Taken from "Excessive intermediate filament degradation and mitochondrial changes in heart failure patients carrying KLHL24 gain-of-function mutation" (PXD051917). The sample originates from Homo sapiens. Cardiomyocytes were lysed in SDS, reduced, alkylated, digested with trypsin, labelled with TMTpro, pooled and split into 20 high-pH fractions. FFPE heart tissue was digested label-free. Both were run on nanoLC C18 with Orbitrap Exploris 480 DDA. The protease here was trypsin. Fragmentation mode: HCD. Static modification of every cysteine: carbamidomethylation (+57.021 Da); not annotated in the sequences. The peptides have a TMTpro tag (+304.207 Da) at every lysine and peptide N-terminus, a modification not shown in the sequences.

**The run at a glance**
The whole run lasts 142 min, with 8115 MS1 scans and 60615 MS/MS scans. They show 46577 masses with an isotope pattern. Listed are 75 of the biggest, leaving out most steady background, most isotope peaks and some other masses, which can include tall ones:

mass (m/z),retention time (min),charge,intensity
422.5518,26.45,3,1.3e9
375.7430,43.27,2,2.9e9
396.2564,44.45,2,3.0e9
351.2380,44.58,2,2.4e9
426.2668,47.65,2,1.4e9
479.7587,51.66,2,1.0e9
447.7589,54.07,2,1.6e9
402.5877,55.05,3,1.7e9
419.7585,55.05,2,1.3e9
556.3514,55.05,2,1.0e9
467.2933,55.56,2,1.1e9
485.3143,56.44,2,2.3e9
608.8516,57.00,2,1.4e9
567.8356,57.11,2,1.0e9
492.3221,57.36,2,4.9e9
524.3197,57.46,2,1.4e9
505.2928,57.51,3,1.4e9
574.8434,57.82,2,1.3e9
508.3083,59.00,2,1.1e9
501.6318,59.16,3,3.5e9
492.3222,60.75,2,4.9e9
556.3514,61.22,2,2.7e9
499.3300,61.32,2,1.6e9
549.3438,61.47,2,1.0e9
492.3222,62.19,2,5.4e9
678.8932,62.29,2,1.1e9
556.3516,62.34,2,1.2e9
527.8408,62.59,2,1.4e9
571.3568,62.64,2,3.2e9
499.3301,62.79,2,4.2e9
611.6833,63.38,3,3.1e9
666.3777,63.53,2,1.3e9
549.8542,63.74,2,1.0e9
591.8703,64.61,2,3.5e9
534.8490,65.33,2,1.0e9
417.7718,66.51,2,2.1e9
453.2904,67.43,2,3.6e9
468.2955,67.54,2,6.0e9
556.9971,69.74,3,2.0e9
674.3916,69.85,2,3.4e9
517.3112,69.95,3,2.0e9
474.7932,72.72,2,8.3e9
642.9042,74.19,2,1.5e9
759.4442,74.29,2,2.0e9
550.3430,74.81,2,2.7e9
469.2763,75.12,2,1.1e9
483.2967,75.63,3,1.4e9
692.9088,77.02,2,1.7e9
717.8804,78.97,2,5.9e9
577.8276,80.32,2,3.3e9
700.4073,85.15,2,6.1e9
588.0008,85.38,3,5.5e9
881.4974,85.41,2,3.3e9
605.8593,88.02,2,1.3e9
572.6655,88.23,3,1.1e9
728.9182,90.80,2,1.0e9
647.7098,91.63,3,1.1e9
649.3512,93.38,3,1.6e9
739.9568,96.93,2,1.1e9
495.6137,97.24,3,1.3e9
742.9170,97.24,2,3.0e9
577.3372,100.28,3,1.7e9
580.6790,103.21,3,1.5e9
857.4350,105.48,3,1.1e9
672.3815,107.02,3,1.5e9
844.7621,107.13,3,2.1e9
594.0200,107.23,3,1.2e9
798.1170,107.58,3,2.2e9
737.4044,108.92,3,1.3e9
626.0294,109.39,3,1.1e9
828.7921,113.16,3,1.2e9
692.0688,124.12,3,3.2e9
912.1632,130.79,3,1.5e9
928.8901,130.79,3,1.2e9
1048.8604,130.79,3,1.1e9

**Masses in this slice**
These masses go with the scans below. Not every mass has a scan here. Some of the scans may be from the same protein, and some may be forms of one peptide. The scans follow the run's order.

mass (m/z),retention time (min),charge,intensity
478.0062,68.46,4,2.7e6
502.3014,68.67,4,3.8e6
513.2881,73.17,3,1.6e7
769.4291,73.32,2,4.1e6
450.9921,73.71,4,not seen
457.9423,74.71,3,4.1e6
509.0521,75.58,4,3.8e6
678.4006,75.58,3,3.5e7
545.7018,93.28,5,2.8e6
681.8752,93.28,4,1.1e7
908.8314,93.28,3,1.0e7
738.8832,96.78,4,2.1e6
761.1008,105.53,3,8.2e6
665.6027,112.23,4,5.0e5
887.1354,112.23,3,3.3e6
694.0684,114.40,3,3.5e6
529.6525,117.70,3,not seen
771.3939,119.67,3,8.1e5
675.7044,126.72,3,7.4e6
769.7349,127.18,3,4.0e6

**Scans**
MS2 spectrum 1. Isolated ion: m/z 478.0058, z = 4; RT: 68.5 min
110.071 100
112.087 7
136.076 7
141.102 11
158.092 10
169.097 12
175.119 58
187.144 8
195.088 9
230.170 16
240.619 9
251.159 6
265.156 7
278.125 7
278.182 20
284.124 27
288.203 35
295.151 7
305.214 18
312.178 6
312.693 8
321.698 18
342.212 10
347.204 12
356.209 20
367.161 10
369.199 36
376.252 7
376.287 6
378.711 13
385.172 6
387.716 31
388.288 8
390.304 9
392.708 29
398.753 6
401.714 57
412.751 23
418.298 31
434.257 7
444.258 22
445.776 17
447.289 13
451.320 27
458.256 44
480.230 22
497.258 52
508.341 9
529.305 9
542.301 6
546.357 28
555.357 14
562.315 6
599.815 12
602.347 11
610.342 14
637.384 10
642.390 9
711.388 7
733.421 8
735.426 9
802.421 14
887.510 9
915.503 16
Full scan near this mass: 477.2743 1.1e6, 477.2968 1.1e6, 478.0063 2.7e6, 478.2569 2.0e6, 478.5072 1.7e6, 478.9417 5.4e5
Peaks accounted for: imm H at 110.071 | y1 at 175.119 | b4²⁺ at 401.714 | y4 at 497.258 | b5²⁺ at 458.256 | y3 at 369.199 | b1 at 418.298 | b4-H2O²⁺ at 392.708 | int. PAD at 284.124 | y4-NH3 at 480.230 | b2²⁺ at 278.182 | b3²⁺ at 321.698 | intact tag at 305.214 | b5 at 915.503 | b2 at 555.357 | y5 at 610.342 | b4 at 802.421 | b8²⁺ at 599.815 | int. PA at 169.097 | int. PA-CO at 141.102 | y1-NH3 at 158.092 | a1 at 390.304 | int. GH at 195.088 | b3 at 642.390 | a5 at 887.510 | y4-NH3²⁺ at 240.619 | b3-H2O²⁺ at 312.693 | y2-NH3 at 295.151 | imm R-NH3 at 112.087 | y6 at 711.388 | y2 at 312.178 | b7²⁺ at 542.301 | int. PADT at 385.172
ID: LHSCLPADTLQGHR [very high, 99%]

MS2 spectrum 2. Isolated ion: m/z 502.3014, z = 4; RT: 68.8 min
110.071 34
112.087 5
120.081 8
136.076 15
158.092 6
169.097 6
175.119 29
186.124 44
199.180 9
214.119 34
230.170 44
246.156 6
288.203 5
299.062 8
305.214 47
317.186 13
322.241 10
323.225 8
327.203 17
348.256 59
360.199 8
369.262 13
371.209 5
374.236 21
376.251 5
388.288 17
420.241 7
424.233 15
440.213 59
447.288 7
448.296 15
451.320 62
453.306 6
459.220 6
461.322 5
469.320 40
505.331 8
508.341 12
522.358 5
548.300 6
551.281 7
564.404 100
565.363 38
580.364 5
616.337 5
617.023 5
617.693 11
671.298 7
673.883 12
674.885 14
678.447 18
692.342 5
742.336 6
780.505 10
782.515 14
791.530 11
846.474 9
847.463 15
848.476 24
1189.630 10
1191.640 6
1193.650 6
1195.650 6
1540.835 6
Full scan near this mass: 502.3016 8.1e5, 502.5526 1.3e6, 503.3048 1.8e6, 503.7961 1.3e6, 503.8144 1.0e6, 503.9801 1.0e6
Peaks accounted for: y1 at 451.320 | intact tag at 305.214 | b5 at 847.463 | b5²⁺ at 424.233 | b3²⁺ at 317.186 | imm F at 120.081 | imm R-NH3 at 112.087 | b1 at 461.322 | b3-NH3 at 616.337 | y4²⁺ at 580.364
ID: RGDVDEFKK [high, 90%]

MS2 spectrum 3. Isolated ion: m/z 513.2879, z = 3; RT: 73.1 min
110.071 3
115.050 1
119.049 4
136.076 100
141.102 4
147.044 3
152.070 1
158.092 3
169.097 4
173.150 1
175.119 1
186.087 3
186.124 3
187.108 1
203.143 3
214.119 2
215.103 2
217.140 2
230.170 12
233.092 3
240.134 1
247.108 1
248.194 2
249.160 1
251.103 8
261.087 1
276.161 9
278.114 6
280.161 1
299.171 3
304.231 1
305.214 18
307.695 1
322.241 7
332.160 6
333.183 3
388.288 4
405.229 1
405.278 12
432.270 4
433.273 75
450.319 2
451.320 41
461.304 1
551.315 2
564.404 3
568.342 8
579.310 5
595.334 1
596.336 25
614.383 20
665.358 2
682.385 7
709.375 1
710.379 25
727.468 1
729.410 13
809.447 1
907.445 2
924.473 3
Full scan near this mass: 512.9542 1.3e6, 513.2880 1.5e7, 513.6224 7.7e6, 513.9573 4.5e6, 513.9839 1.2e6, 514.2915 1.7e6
Peaks accounted for: imm Y at 136.076 | b1 at 433.273 | y1 at 451.320 | b2 at 596.336 | b3 at 710.379 | y2 at 614.383 | intact tag at 305.214 | y3 at 729.410 | a1 at 405.278 | a2 at 568.342 | a3 at 682.385 | int. YN at 278.114 | b2-NH3 at 579.310 | int. NV-CO at 186.124 | b5 at 924.473 | int. VD at 215.103 | int. NV at 214.119 | b5-NH3 at 907.445 | b4 at 809.447 | int. VD-CO at 187.108 | y2²⁺ at 307.695
ID: QYNVDYK [very high, 99%]

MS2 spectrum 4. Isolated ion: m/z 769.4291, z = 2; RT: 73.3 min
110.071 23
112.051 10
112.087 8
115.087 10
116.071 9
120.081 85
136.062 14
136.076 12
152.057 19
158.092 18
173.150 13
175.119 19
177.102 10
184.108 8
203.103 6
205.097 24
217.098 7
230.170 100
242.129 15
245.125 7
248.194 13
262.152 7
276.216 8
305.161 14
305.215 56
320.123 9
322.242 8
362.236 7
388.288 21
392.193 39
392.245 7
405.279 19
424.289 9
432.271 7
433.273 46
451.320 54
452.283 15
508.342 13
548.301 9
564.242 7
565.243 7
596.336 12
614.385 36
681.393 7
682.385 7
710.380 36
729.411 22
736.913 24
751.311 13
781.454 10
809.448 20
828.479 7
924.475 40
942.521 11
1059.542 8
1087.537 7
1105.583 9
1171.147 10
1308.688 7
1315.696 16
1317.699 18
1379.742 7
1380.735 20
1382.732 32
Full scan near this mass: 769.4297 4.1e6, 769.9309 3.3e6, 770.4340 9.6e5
Same neutral mass as scan 3, at another charge and at about the same time. The peaks in common include scan 3's b1, b2, b3, b4, b5, y1, y2 and y3.
Peaks accounted for: intact tag at 305.215 | y1 at 451.320 | b1 at 433.273 | b5 at 924.475 | y2 at 614.385 | b3 at 710.380 | y3 at 729.411 | b4 at 809.448 | a1 at 405.279 | b2 at 596.336 | imm Y at 136.076 | y5 at 942.521 | a4 at 781.454 | y6 at 1105.583 | a6 at 1059.542 | b6 at 1087.537 | y4 at 828.479 | a3 at 682.385
ID: QYNVDYK [very high, 99%]

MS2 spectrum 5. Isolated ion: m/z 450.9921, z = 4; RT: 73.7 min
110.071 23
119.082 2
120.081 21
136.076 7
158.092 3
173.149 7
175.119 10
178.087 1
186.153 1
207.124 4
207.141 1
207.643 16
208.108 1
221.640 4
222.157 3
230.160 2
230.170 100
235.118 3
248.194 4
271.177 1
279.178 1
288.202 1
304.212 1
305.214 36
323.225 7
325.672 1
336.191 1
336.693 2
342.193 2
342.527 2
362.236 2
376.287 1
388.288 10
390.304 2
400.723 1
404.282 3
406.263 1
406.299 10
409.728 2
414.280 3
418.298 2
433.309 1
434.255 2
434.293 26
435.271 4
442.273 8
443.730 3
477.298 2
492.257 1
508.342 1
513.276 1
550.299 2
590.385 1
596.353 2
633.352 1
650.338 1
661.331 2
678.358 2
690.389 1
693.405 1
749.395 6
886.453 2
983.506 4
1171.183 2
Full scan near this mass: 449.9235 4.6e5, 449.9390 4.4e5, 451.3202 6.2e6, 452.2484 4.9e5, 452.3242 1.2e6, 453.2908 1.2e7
Peaks accounted for: intact tag at 305.214 | imm H at 110.071 | imm F at 120.081 | y1 at 175.119 | b1 at 442.273 | y6 at 749.395 | y8 at 983.506 | b1²⁺ at 221.640 | y3 at 435.271 | a1 at 414.280 | y7²⁺ at 443.730 | y1-NH3 at 158.092 | b3-H2O²⁺ at 336.693 | y5 at 678.358 | y4 at 550.299 | y7 at 886.453 | y5-NH3 at 661.331 | b4²⁺ at 409.728 | y8²⁺ at 492.257 | y2-NH3 at 271.177 | y2 at 288.202 | b3 at 690.389 | b4-H2O²⁺ at 400.723
ID: HFTQPHAQDFLR [very high, 99%]

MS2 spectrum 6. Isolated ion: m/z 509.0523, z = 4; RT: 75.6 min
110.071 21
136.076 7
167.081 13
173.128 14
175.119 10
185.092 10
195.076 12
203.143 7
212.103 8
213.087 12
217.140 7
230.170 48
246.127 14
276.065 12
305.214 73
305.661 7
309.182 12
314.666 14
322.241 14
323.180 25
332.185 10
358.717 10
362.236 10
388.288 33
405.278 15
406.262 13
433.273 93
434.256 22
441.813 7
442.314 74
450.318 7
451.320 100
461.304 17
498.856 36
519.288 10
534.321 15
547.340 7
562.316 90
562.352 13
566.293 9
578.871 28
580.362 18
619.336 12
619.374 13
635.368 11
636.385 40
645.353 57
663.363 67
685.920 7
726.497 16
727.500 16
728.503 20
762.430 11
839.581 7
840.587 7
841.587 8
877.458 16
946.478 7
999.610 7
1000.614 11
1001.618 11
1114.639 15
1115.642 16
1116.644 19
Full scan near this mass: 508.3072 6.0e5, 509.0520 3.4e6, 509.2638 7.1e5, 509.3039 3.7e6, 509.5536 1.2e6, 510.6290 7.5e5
Peaks accounted for: y1 at 451.320 | b1 at 433.273 | b2 at 562.316 | y2²⁺ at 442.314 | intact tag at 305.214 | b3 at 663.363 | b3-H2O at 645.353 | y5²⁺ at 636.385 | y3²⁺ at 498.856 | y4²⁺ at 578.871 | b5 at 877.458 | a1 at 405.278 | int. DC at 276.065 | b4 at 762.430 | a3 at 635.368 | y6²⁺ at 685.920
ID: QETVDCLKK [very high, 99%]

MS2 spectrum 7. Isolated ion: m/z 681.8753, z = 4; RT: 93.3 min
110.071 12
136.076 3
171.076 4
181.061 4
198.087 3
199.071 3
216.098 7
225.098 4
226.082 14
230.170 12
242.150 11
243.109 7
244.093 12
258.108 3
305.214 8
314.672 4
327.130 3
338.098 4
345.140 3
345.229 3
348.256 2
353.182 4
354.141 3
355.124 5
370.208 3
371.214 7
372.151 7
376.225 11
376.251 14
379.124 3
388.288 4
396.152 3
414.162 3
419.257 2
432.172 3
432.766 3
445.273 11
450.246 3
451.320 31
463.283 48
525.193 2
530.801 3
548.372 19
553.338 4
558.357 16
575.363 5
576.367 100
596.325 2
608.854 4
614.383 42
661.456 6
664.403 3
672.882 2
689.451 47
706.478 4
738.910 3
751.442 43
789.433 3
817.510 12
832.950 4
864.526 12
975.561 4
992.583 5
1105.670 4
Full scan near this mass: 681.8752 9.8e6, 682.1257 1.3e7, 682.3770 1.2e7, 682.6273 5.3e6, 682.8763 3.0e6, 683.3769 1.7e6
Peaks accounted for: b3 at 576.367 | b2 at 463.283 | b4 at 689.451 | y3 at 751.442 | y2 at 614.383 | y1 at 451.320 | a3 at 548.372 | b3-H2O at 558.357 | b1 at 376.251 | int. NE-H2O at 226.082 | y4 at 864.526 | int. NE at 244.093 | imm H at 110.071 | b5 at 817.510 | b2-H2O at 445.273 | int. LQ at 242.150 | y3²⁺ at 376.225 | intact tag at 305.214 | int. QNE at 372.151 | int. TN at 216.098 | int. QN at 243.109 | a4 at 661.456 | y5 at 992.583 | y6²⁺ at 553.338 | y5-NH3 at 975.561 | y7-NH3²⁺ at 608.854 | y6 at 1105.670 | y11²⁺ at 832.950 | int. NEST at 432.172 | int. QLQ at 370.208 | int. TNE at 345.140 | y9²⁺ at 738.910 | int. QNE-H2O at 354.141 | int. EQ at 258.108 | int. TN-H2O at 198.087 | y10²⁺ at 789.433 | int. TNE-H2O at 327.130 | imm Y at 136.076 | y4²⁺ at 432.766 | a1 at 348.256 | y8-H2O²⁺ at 672.882
ID: ASLLQNESTNEQLQIHYK [very high, 99%]

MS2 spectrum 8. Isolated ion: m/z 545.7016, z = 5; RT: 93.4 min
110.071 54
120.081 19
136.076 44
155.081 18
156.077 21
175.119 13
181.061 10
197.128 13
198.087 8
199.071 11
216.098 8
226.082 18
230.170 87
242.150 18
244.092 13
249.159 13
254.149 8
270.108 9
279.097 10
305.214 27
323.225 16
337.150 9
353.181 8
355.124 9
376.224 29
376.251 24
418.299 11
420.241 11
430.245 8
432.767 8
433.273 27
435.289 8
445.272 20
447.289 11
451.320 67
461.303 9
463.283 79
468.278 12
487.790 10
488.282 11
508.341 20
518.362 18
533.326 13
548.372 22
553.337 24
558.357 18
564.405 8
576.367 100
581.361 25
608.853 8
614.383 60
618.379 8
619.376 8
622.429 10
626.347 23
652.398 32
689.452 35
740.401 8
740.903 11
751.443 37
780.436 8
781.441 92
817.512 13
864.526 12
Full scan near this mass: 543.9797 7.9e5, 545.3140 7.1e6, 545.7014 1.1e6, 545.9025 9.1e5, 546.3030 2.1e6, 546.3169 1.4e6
The same neutral mass as scan 7, at another charge and at about the same time. Shared peaks include that scan's b5, y1, y2, y3, y3²⁺, y4, y4²⁺ and y6²⁺.
Peaks accounted for: b3 at 576.367 | b2 at 463.283 | y1 at 451.320 | y2 at 614.383 | imm H at 110.071 | imm Y at 136.076 | y3 at 751.443 | b4 at 689.452 | y3²⁺ at 376.224 | intact tag at 305.214 | y6²⁺ at 553.337 | b1 at 376.251 | a3 at 548.372 | b2-H2O at 445.272 | int. NE-H2O at 226.082 | int. LQ at 242.150 | b3-H2O at 558.357 | b5 at 817.512 | int. NE at 244.092 | y4 at 864.526 | y5-NH3²⁺ at 488.282 | int. TN-H2O at 198.087 | int. TN at 216.098 | y4²⁺ at 432.767 | y7-NH3²⁺ at 608.853 | a2 at 435.289
ID: ASLLQNESTNEQLQIHYK [very high, 99%]

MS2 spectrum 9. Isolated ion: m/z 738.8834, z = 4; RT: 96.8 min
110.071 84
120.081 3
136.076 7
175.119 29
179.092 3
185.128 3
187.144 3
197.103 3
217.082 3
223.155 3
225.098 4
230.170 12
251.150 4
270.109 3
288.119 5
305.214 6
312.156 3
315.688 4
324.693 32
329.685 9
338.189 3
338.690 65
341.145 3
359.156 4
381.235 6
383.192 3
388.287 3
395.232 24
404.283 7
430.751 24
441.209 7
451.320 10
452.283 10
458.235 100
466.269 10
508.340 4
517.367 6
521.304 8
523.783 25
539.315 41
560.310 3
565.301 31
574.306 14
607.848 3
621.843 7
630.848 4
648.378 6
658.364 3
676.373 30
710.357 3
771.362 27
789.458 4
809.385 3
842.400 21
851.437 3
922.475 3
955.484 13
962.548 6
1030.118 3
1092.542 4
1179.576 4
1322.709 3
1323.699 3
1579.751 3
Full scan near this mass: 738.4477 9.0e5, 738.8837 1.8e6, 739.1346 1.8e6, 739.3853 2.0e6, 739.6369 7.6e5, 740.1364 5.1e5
Peaks accounted for: y4 at 458.235 | imm H at 110.071 | b3²⁺ at 338.690 | b2 at 539.315 | b8-H2O²⁺ at 565.301 | b3 at 676.373 | y1 at 175.119 | y7 at 771.362 | b7²⁺ at 523.783 | b4²⁺ at 395.232 | b5²⁺ at 430.751 | y8 at 842.400 | b8²⁺ at 574.306 | y9 at 955.484 | b1 at 452.283 | b6²⁺ at 466.269 | b3-H2O²⁺ at 329.685 | b2-H2O at 521.304 | b9-H2O²⁺ at 621.843 | y4-NH3 at 441.209 | a3 at 648.378 | intact tag at 305.214 | int. ADT at 288.119 | int. AADT at 359.156 | b4 at 789.458 | y11 at 1179.576 | int. SH at 225.098 | y10 at 1092.542 | int. HL at 251.150 | b9²⁺ at 630.848 | imm F at 120.081 | int. LA at 185.128 | int. HL-CO at 223.155 | b16-NH3²⁺ at 922.475 | y16 at 1579.751 | int. DT at 217.082 | int. SH-CO at 197.103 | b3-H2O at 658.364 | int. ADT-H2O at 270.109
ID: FSHLAADTIINGGATSHLAPTDPADR [very high, 99%]

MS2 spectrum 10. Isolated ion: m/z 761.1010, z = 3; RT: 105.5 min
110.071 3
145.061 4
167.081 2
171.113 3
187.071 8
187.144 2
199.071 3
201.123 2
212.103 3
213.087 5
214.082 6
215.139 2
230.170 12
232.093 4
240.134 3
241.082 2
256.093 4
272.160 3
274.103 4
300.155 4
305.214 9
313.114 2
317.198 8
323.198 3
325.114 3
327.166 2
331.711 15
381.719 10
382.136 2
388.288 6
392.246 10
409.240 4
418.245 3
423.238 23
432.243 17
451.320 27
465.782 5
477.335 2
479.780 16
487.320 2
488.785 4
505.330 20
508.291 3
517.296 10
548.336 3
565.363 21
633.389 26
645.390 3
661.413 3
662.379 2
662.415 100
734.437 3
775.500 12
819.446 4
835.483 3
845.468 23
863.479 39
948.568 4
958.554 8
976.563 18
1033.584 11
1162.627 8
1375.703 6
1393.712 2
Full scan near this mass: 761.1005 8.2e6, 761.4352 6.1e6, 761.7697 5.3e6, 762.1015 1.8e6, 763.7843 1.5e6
Peaks accounted for: y3 at 662.415 | b5 at 863.479 | y1 at 451.320 | b3 at 633.389 | b5-H2O at 845.468 | y2 at 565.363 | b2 at 505.330 | b6 at 976.563 | y3²⁺ at 331.711 | y4 at 775.500 | b7 at 1033.584 | b1 at 392.246 | intact tag at 305.214 | b8 at 1162.627 | int. GE at 187.071 | b6-H2O at 958.554 | b11-H2O at 1375.703 | int. SGS-H2O at 214.082 | int. LGE at 300.155 | int. GES-H2O at 256.093 | int. SGS at 232.093 | a6 at 948.568 | int. GES at 274.103 | int. SG at 145.061 | y2-NH3 at 548.336 | y3-NH3 at 645.390 | y3-NH3²⁺ at 323.198 | int. TLG at 272.160 | int. PN at 212.103 | a5 at 835.483 | int. LG at 171.113 | int. SL at 201.123 | b2-H2O at 487.320 | int. TL at 215.139 | a2 at 477.335 | int. TL-CO at 187.144 | b11 at 1393.712
ID: SIQETLGESGSLLPNK [very high, 99%]

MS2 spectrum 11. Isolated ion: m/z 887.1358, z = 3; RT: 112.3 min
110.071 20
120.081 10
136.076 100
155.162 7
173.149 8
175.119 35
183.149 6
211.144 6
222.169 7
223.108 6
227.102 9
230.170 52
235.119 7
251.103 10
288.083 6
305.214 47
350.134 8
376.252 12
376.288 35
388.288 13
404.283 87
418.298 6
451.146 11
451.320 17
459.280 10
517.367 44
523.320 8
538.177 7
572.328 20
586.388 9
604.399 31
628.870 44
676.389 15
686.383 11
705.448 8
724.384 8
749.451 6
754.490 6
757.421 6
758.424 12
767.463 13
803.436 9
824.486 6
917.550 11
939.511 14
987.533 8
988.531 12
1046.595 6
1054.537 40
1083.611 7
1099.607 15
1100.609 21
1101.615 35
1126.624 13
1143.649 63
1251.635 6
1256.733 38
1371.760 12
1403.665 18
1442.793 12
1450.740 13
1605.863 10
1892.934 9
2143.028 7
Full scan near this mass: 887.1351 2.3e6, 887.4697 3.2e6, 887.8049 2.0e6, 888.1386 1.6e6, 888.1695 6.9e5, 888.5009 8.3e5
Peaks accounted for: imm Y at 136.076 | b1 at 404.283 | y6 at 1143.649 | intact tag at 305.214 | y7²⁺ at 628.870 | b2 at 517.367 | b7 at 1054.537 | y7 at 1256.733 | a1 at 376.288 | y1 at 175.119 | b3 at 604.399 | y6²⁺ at 572.328 | b10 at 1403.665 | b6 at 939.511 | y6-NH3 at 1126.624 | b4 at 767.463 | y9 at 1442.793 | y8 at 1371.760 | y4 at 917.550 | int. YGDD at 451.146 | y8²⁺ at 686.383 | y4²⁺ at 459.280 | int. SY at 251.103 | y10 at 1605.863 | imm F at 120.081 | int. PE at 227.102 | y10²⁺ at 803.436 | b3-H2O at 586.388 | y13 at 1892.934 | int. DYA at 350.134 | y15 at 2143.028 | b5 at 824.486 | int. GDD at 288.083 | y5 at 1046.595 | int. LP-CO at 183.149 | y3 at 754.490 | b4-H2O at 749.451 | int. LP at 211.144 | int. SY-CO at 223.108
ID: VISYGDDYADLPEYFKR [very high, 99%]

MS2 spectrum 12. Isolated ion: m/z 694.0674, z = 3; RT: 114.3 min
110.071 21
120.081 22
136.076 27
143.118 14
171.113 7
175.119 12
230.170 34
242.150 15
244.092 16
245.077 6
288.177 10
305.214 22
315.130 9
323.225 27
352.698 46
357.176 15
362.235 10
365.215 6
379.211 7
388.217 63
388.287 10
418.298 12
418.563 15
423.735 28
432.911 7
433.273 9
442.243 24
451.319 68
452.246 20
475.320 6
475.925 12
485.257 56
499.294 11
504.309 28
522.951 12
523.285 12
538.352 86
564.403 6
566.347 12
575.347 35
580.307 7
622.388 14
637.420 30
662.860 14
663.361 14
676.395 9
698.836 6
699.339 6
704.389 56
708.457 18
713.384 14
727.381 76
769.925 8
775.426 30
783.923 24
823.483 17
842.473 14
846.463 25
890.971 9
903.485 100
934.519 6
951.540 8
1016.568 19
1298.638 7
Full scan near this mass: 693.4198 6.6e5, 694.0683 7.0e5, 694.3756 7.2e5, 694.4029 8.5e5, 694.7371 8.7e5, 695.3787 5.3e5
Peaks accounted for: b8 at 903.485 | y2 at 538.352 | y1 at 451.319 | b5 at 704.389 | b4 at 575.347 | y3 at 637.420 | b6 at 775.426 | b3 at 504.309 | b7 at 846.463 | intact tag at 305.214 | b9 at 1016.568 | y4 at 708.457 | y5 at 823.483 | int. LQD at 357.176 | int. AGI at 242.150 | b1 at 362.235 | a5 at 676.395 | int. QDA at 315.130 | b2 at 433.273 | y6 at 951.540 | y6-NH3 at 934.519
ID: GAAAEAAGILQDAVSK [very high, 99%]

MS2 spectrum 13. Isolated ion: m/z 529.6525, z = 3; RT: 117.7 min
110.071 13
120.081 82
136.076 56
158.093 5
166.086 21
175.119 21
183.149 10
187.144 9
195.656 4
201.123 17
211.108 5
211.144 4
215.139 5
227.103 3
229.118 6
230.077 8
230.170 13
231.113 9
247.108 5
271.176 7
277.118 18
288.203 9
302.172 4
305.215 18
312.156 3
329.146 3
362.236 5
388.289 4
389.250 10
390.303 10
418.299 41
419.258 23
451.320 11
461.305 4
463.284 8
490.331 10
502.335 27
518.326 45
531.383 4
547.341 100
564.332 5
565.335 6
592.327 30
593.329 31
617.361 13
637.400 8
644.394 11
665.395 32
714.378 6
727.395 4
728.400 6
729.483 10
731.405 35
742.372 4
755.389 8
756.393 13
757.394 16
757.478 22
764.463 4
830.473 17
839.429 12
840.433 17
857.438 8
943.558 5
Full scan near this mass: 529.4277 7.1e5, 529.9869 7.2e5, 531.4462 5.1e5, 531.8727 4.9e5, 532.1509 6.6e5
Peaks accounted for: b2 at 547.341 | b1 at 418.299 | y6 at 731.405 | y4 at 502.335 | b4 at 757.478 | y1 at 175.119 | intact tag at 305.215 | y7 at 830.473 | y5 at 617.361 | b3 at 644.394 | a1 at 390.303 | a4 at 729.483 | y3 at 389.250 | y2 at 288.203 | y2-NH3 at 271.176 | y6-NH3 at 714.378 | y1-NH3 at 158.093 | y8 at 943.558 | int. VND at 329.146
ID: LEPLVNDLTLR [very high, 99%]

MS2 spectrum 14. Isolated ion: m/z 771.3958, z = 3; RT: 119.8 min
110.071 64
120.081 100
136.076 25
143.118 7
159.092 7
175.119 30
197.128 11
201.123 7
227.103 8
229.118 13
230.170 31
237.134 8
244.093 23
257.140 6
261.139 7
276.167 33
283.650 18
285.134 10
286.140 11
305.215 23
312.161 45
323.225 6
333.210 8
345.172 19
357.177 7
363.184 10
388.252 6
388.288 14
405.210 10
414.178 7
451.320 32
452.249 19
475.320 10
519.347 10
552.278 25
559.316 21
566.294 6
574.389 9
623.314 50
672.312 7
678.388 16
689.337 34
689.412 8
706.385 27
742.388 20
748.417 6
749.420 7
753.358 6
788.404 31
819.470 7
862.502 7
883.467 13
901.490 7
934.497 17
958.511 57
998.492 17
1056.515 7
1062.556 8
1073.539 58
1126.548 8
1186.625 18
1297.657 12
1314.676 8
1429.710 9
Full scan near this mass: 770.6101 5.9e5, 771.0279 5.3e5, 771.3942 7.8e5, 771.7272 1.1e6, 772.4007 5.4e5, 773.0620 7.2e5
Peaks accounted for: imm F at 120.081 | imm H at 110.071 | y9 at 1073.539 | y8 at 958.511 | b3 at 623.314 | y5 at 689.337 | y2 at 276.167 | y6 at 788.404 | y1 at 175.119 | b4-CH4SO at 706.385 | y4 at 552.278 | intact tag at 305.215 | int. DQ at 244.093 | b3-CH4SO at 559.316 | b1 at 452.249 | y5²⁺ at 345.172 | y10 at 1186.625 | b6-CH4SO at 934.497 | b6 at 998.492 | int. ID at 229.118 | b5 at 883.467 | y11-NH3 at 1297.657 | int. IDG at 286.140 | y3 at 405.210 | int. HF at 285.134 | y12 at 1429.710 | int. VH at 237.134 | b7 at 1126.548 | y11 at 1314.676 | b7-CH4SO at 1062.556 | int. IDQ at 357.177 | int. ID-CO at 201.123 | b5-CH4SO at 819.470 | y9-NH3 at 1056.515 | int. HFE at 414.178 | y7 at 901.490 | y5-NH3 at 672.312 | b2 at 566.294 | b4-NH3 at 753.358 | int. HF-CO at 257.140
ID: M[Oxidation]NGFIDQIDGIVHFETR [very high, 99%]

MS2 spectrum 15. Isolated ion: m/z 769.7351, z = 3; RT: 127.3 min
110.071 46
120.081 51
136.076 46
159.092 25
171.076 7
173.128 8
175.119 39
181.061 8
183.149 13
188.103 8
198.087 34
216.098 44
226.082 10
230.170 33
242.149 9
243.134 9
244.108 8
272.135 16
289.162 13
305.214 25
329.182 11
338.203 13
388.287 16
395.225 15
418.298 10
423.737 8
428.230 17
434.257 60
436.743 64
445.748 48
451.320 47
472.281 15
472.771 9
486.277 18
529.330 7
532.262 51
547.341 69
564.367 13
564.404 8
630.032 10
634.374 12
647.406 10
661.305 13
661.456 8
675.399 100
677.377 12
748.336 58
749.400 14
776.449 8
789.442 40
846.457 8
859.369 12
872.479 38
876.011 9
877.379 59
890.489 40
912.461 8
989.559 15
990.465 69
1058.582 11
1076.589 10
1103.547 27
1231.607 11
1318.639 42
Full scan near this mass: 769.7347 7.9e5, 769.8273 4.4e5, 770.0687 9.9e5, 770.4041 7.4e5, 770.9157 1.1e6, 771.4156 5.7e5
Peaks accounted for: b3 at 675.399 | b2 at 547.341 | y8 at 990.465 | b1 at 434.257 | y7 at 877.379 | y6 at 748.336 | y4 at 532.262 | int. NT at 216.098 | y11 at 1318.639 | b5 at 890.489 | b4 at 789.442 | y1 at 175.119 | b5-H2O at 872.479 | int. NT-H2O at 198.087 | y9 at 1103.547 | intact tag at 305.214 | imm W at 159.092 | y2-NH3 at 272.135 | b6 at 989.559 | y2 at 289.162 | y5 at 661.305 | y7-H2O at 859.369 | int. SQL at 329.182 | y10 at 1231.607 | b7-H2O at 1058.582 | b7 at 1076.589 | a3 at 647.406 | int. LE at 243.134 | int. LQ at 242.149 | int. GW at 244.108 | int. NT-CO at 188.103 | b2-H2O at 529.330
ID: ELQNTVSQLLESEGWNR [very high, 99%]

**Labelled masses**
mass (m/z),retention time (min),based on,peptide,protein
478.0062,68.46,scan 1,LHSCLPADTLQGHR,HIP1R (or a close relative)
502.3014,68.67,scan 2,RGDVDEFKK,FAM118B
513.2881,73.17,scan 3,QYNVDYK,COPS4
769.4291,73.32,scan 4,QYNVDYK,COPS4
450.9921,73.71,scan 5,HFTQPHAQDFLR,ACSF3
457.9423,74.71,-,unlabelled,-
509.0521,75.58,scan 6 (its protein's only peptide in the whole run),QETVDCLKK,CAMK2D (or a close relative) (rests on one peptide)
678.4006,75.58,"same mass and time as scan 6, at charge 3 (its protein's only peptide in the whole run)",QETVDCLKK,CAMK2D (or a close relative) (rests on one peptide)
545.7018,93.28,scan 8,ASLLQNESTNEQLQIHYK,COPS4
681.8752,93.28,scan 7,ASLLQNESTNEQLQIHYK,COPS4
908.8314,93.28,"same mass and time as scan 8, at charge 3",ASLLQNESTNEQLQIHYK,COPS4
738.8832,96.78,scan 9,FSHLAADTIINGGATSHLAPTDPADR,HIP1R
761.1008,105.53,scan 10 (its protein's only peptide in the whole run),SIQETLGESGSLLPNK,CHCHD1 (rests on one peptide)
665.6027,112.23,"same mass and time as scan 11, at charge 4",VISYGDDYADLPEYFKR,FAM118B
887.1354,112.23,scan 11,VISYGDDYADLPEYFKR,FAM118B
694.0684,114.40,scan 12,GAAAEAAGILQDAVSK,HIP1R
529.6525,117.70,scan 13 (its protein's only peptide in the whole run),LEPLVNDLTLR,IKBIP (rests on one peptide)
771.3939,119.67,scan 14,M[Oxidation]NGFIDQIDGIVHFETR,COPS4
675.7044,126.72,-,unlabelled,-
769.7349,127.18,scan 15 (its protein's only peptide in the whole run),ELQNTVSQLLESEGWNR,TRMT10C (rests on one peptide)

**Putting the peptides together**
- Scans 1, 9 and 12: 3 peptides of Huntingtin-interacting protein 1-related protein (HIP1R, O75146). These scans cover residues 237-250, 626-641 and 695-720 of its 1068 residues. 1 of the peptides could also come from a close relative.
- Scans 2 and 11: 2 peptides of Protein FAM118B (FAM118B, Q9BPY3). These scans cover residues 280-288 and 300-316 of its 351 residues.
- Scans 3, 4, 7, 8 and 14: 3 peptides of COP9 signalosome complex subunit 4 (COPS4, Q9BT78). These scans cover residues 138-144, 171-188 and 348-364 of its 406 residues.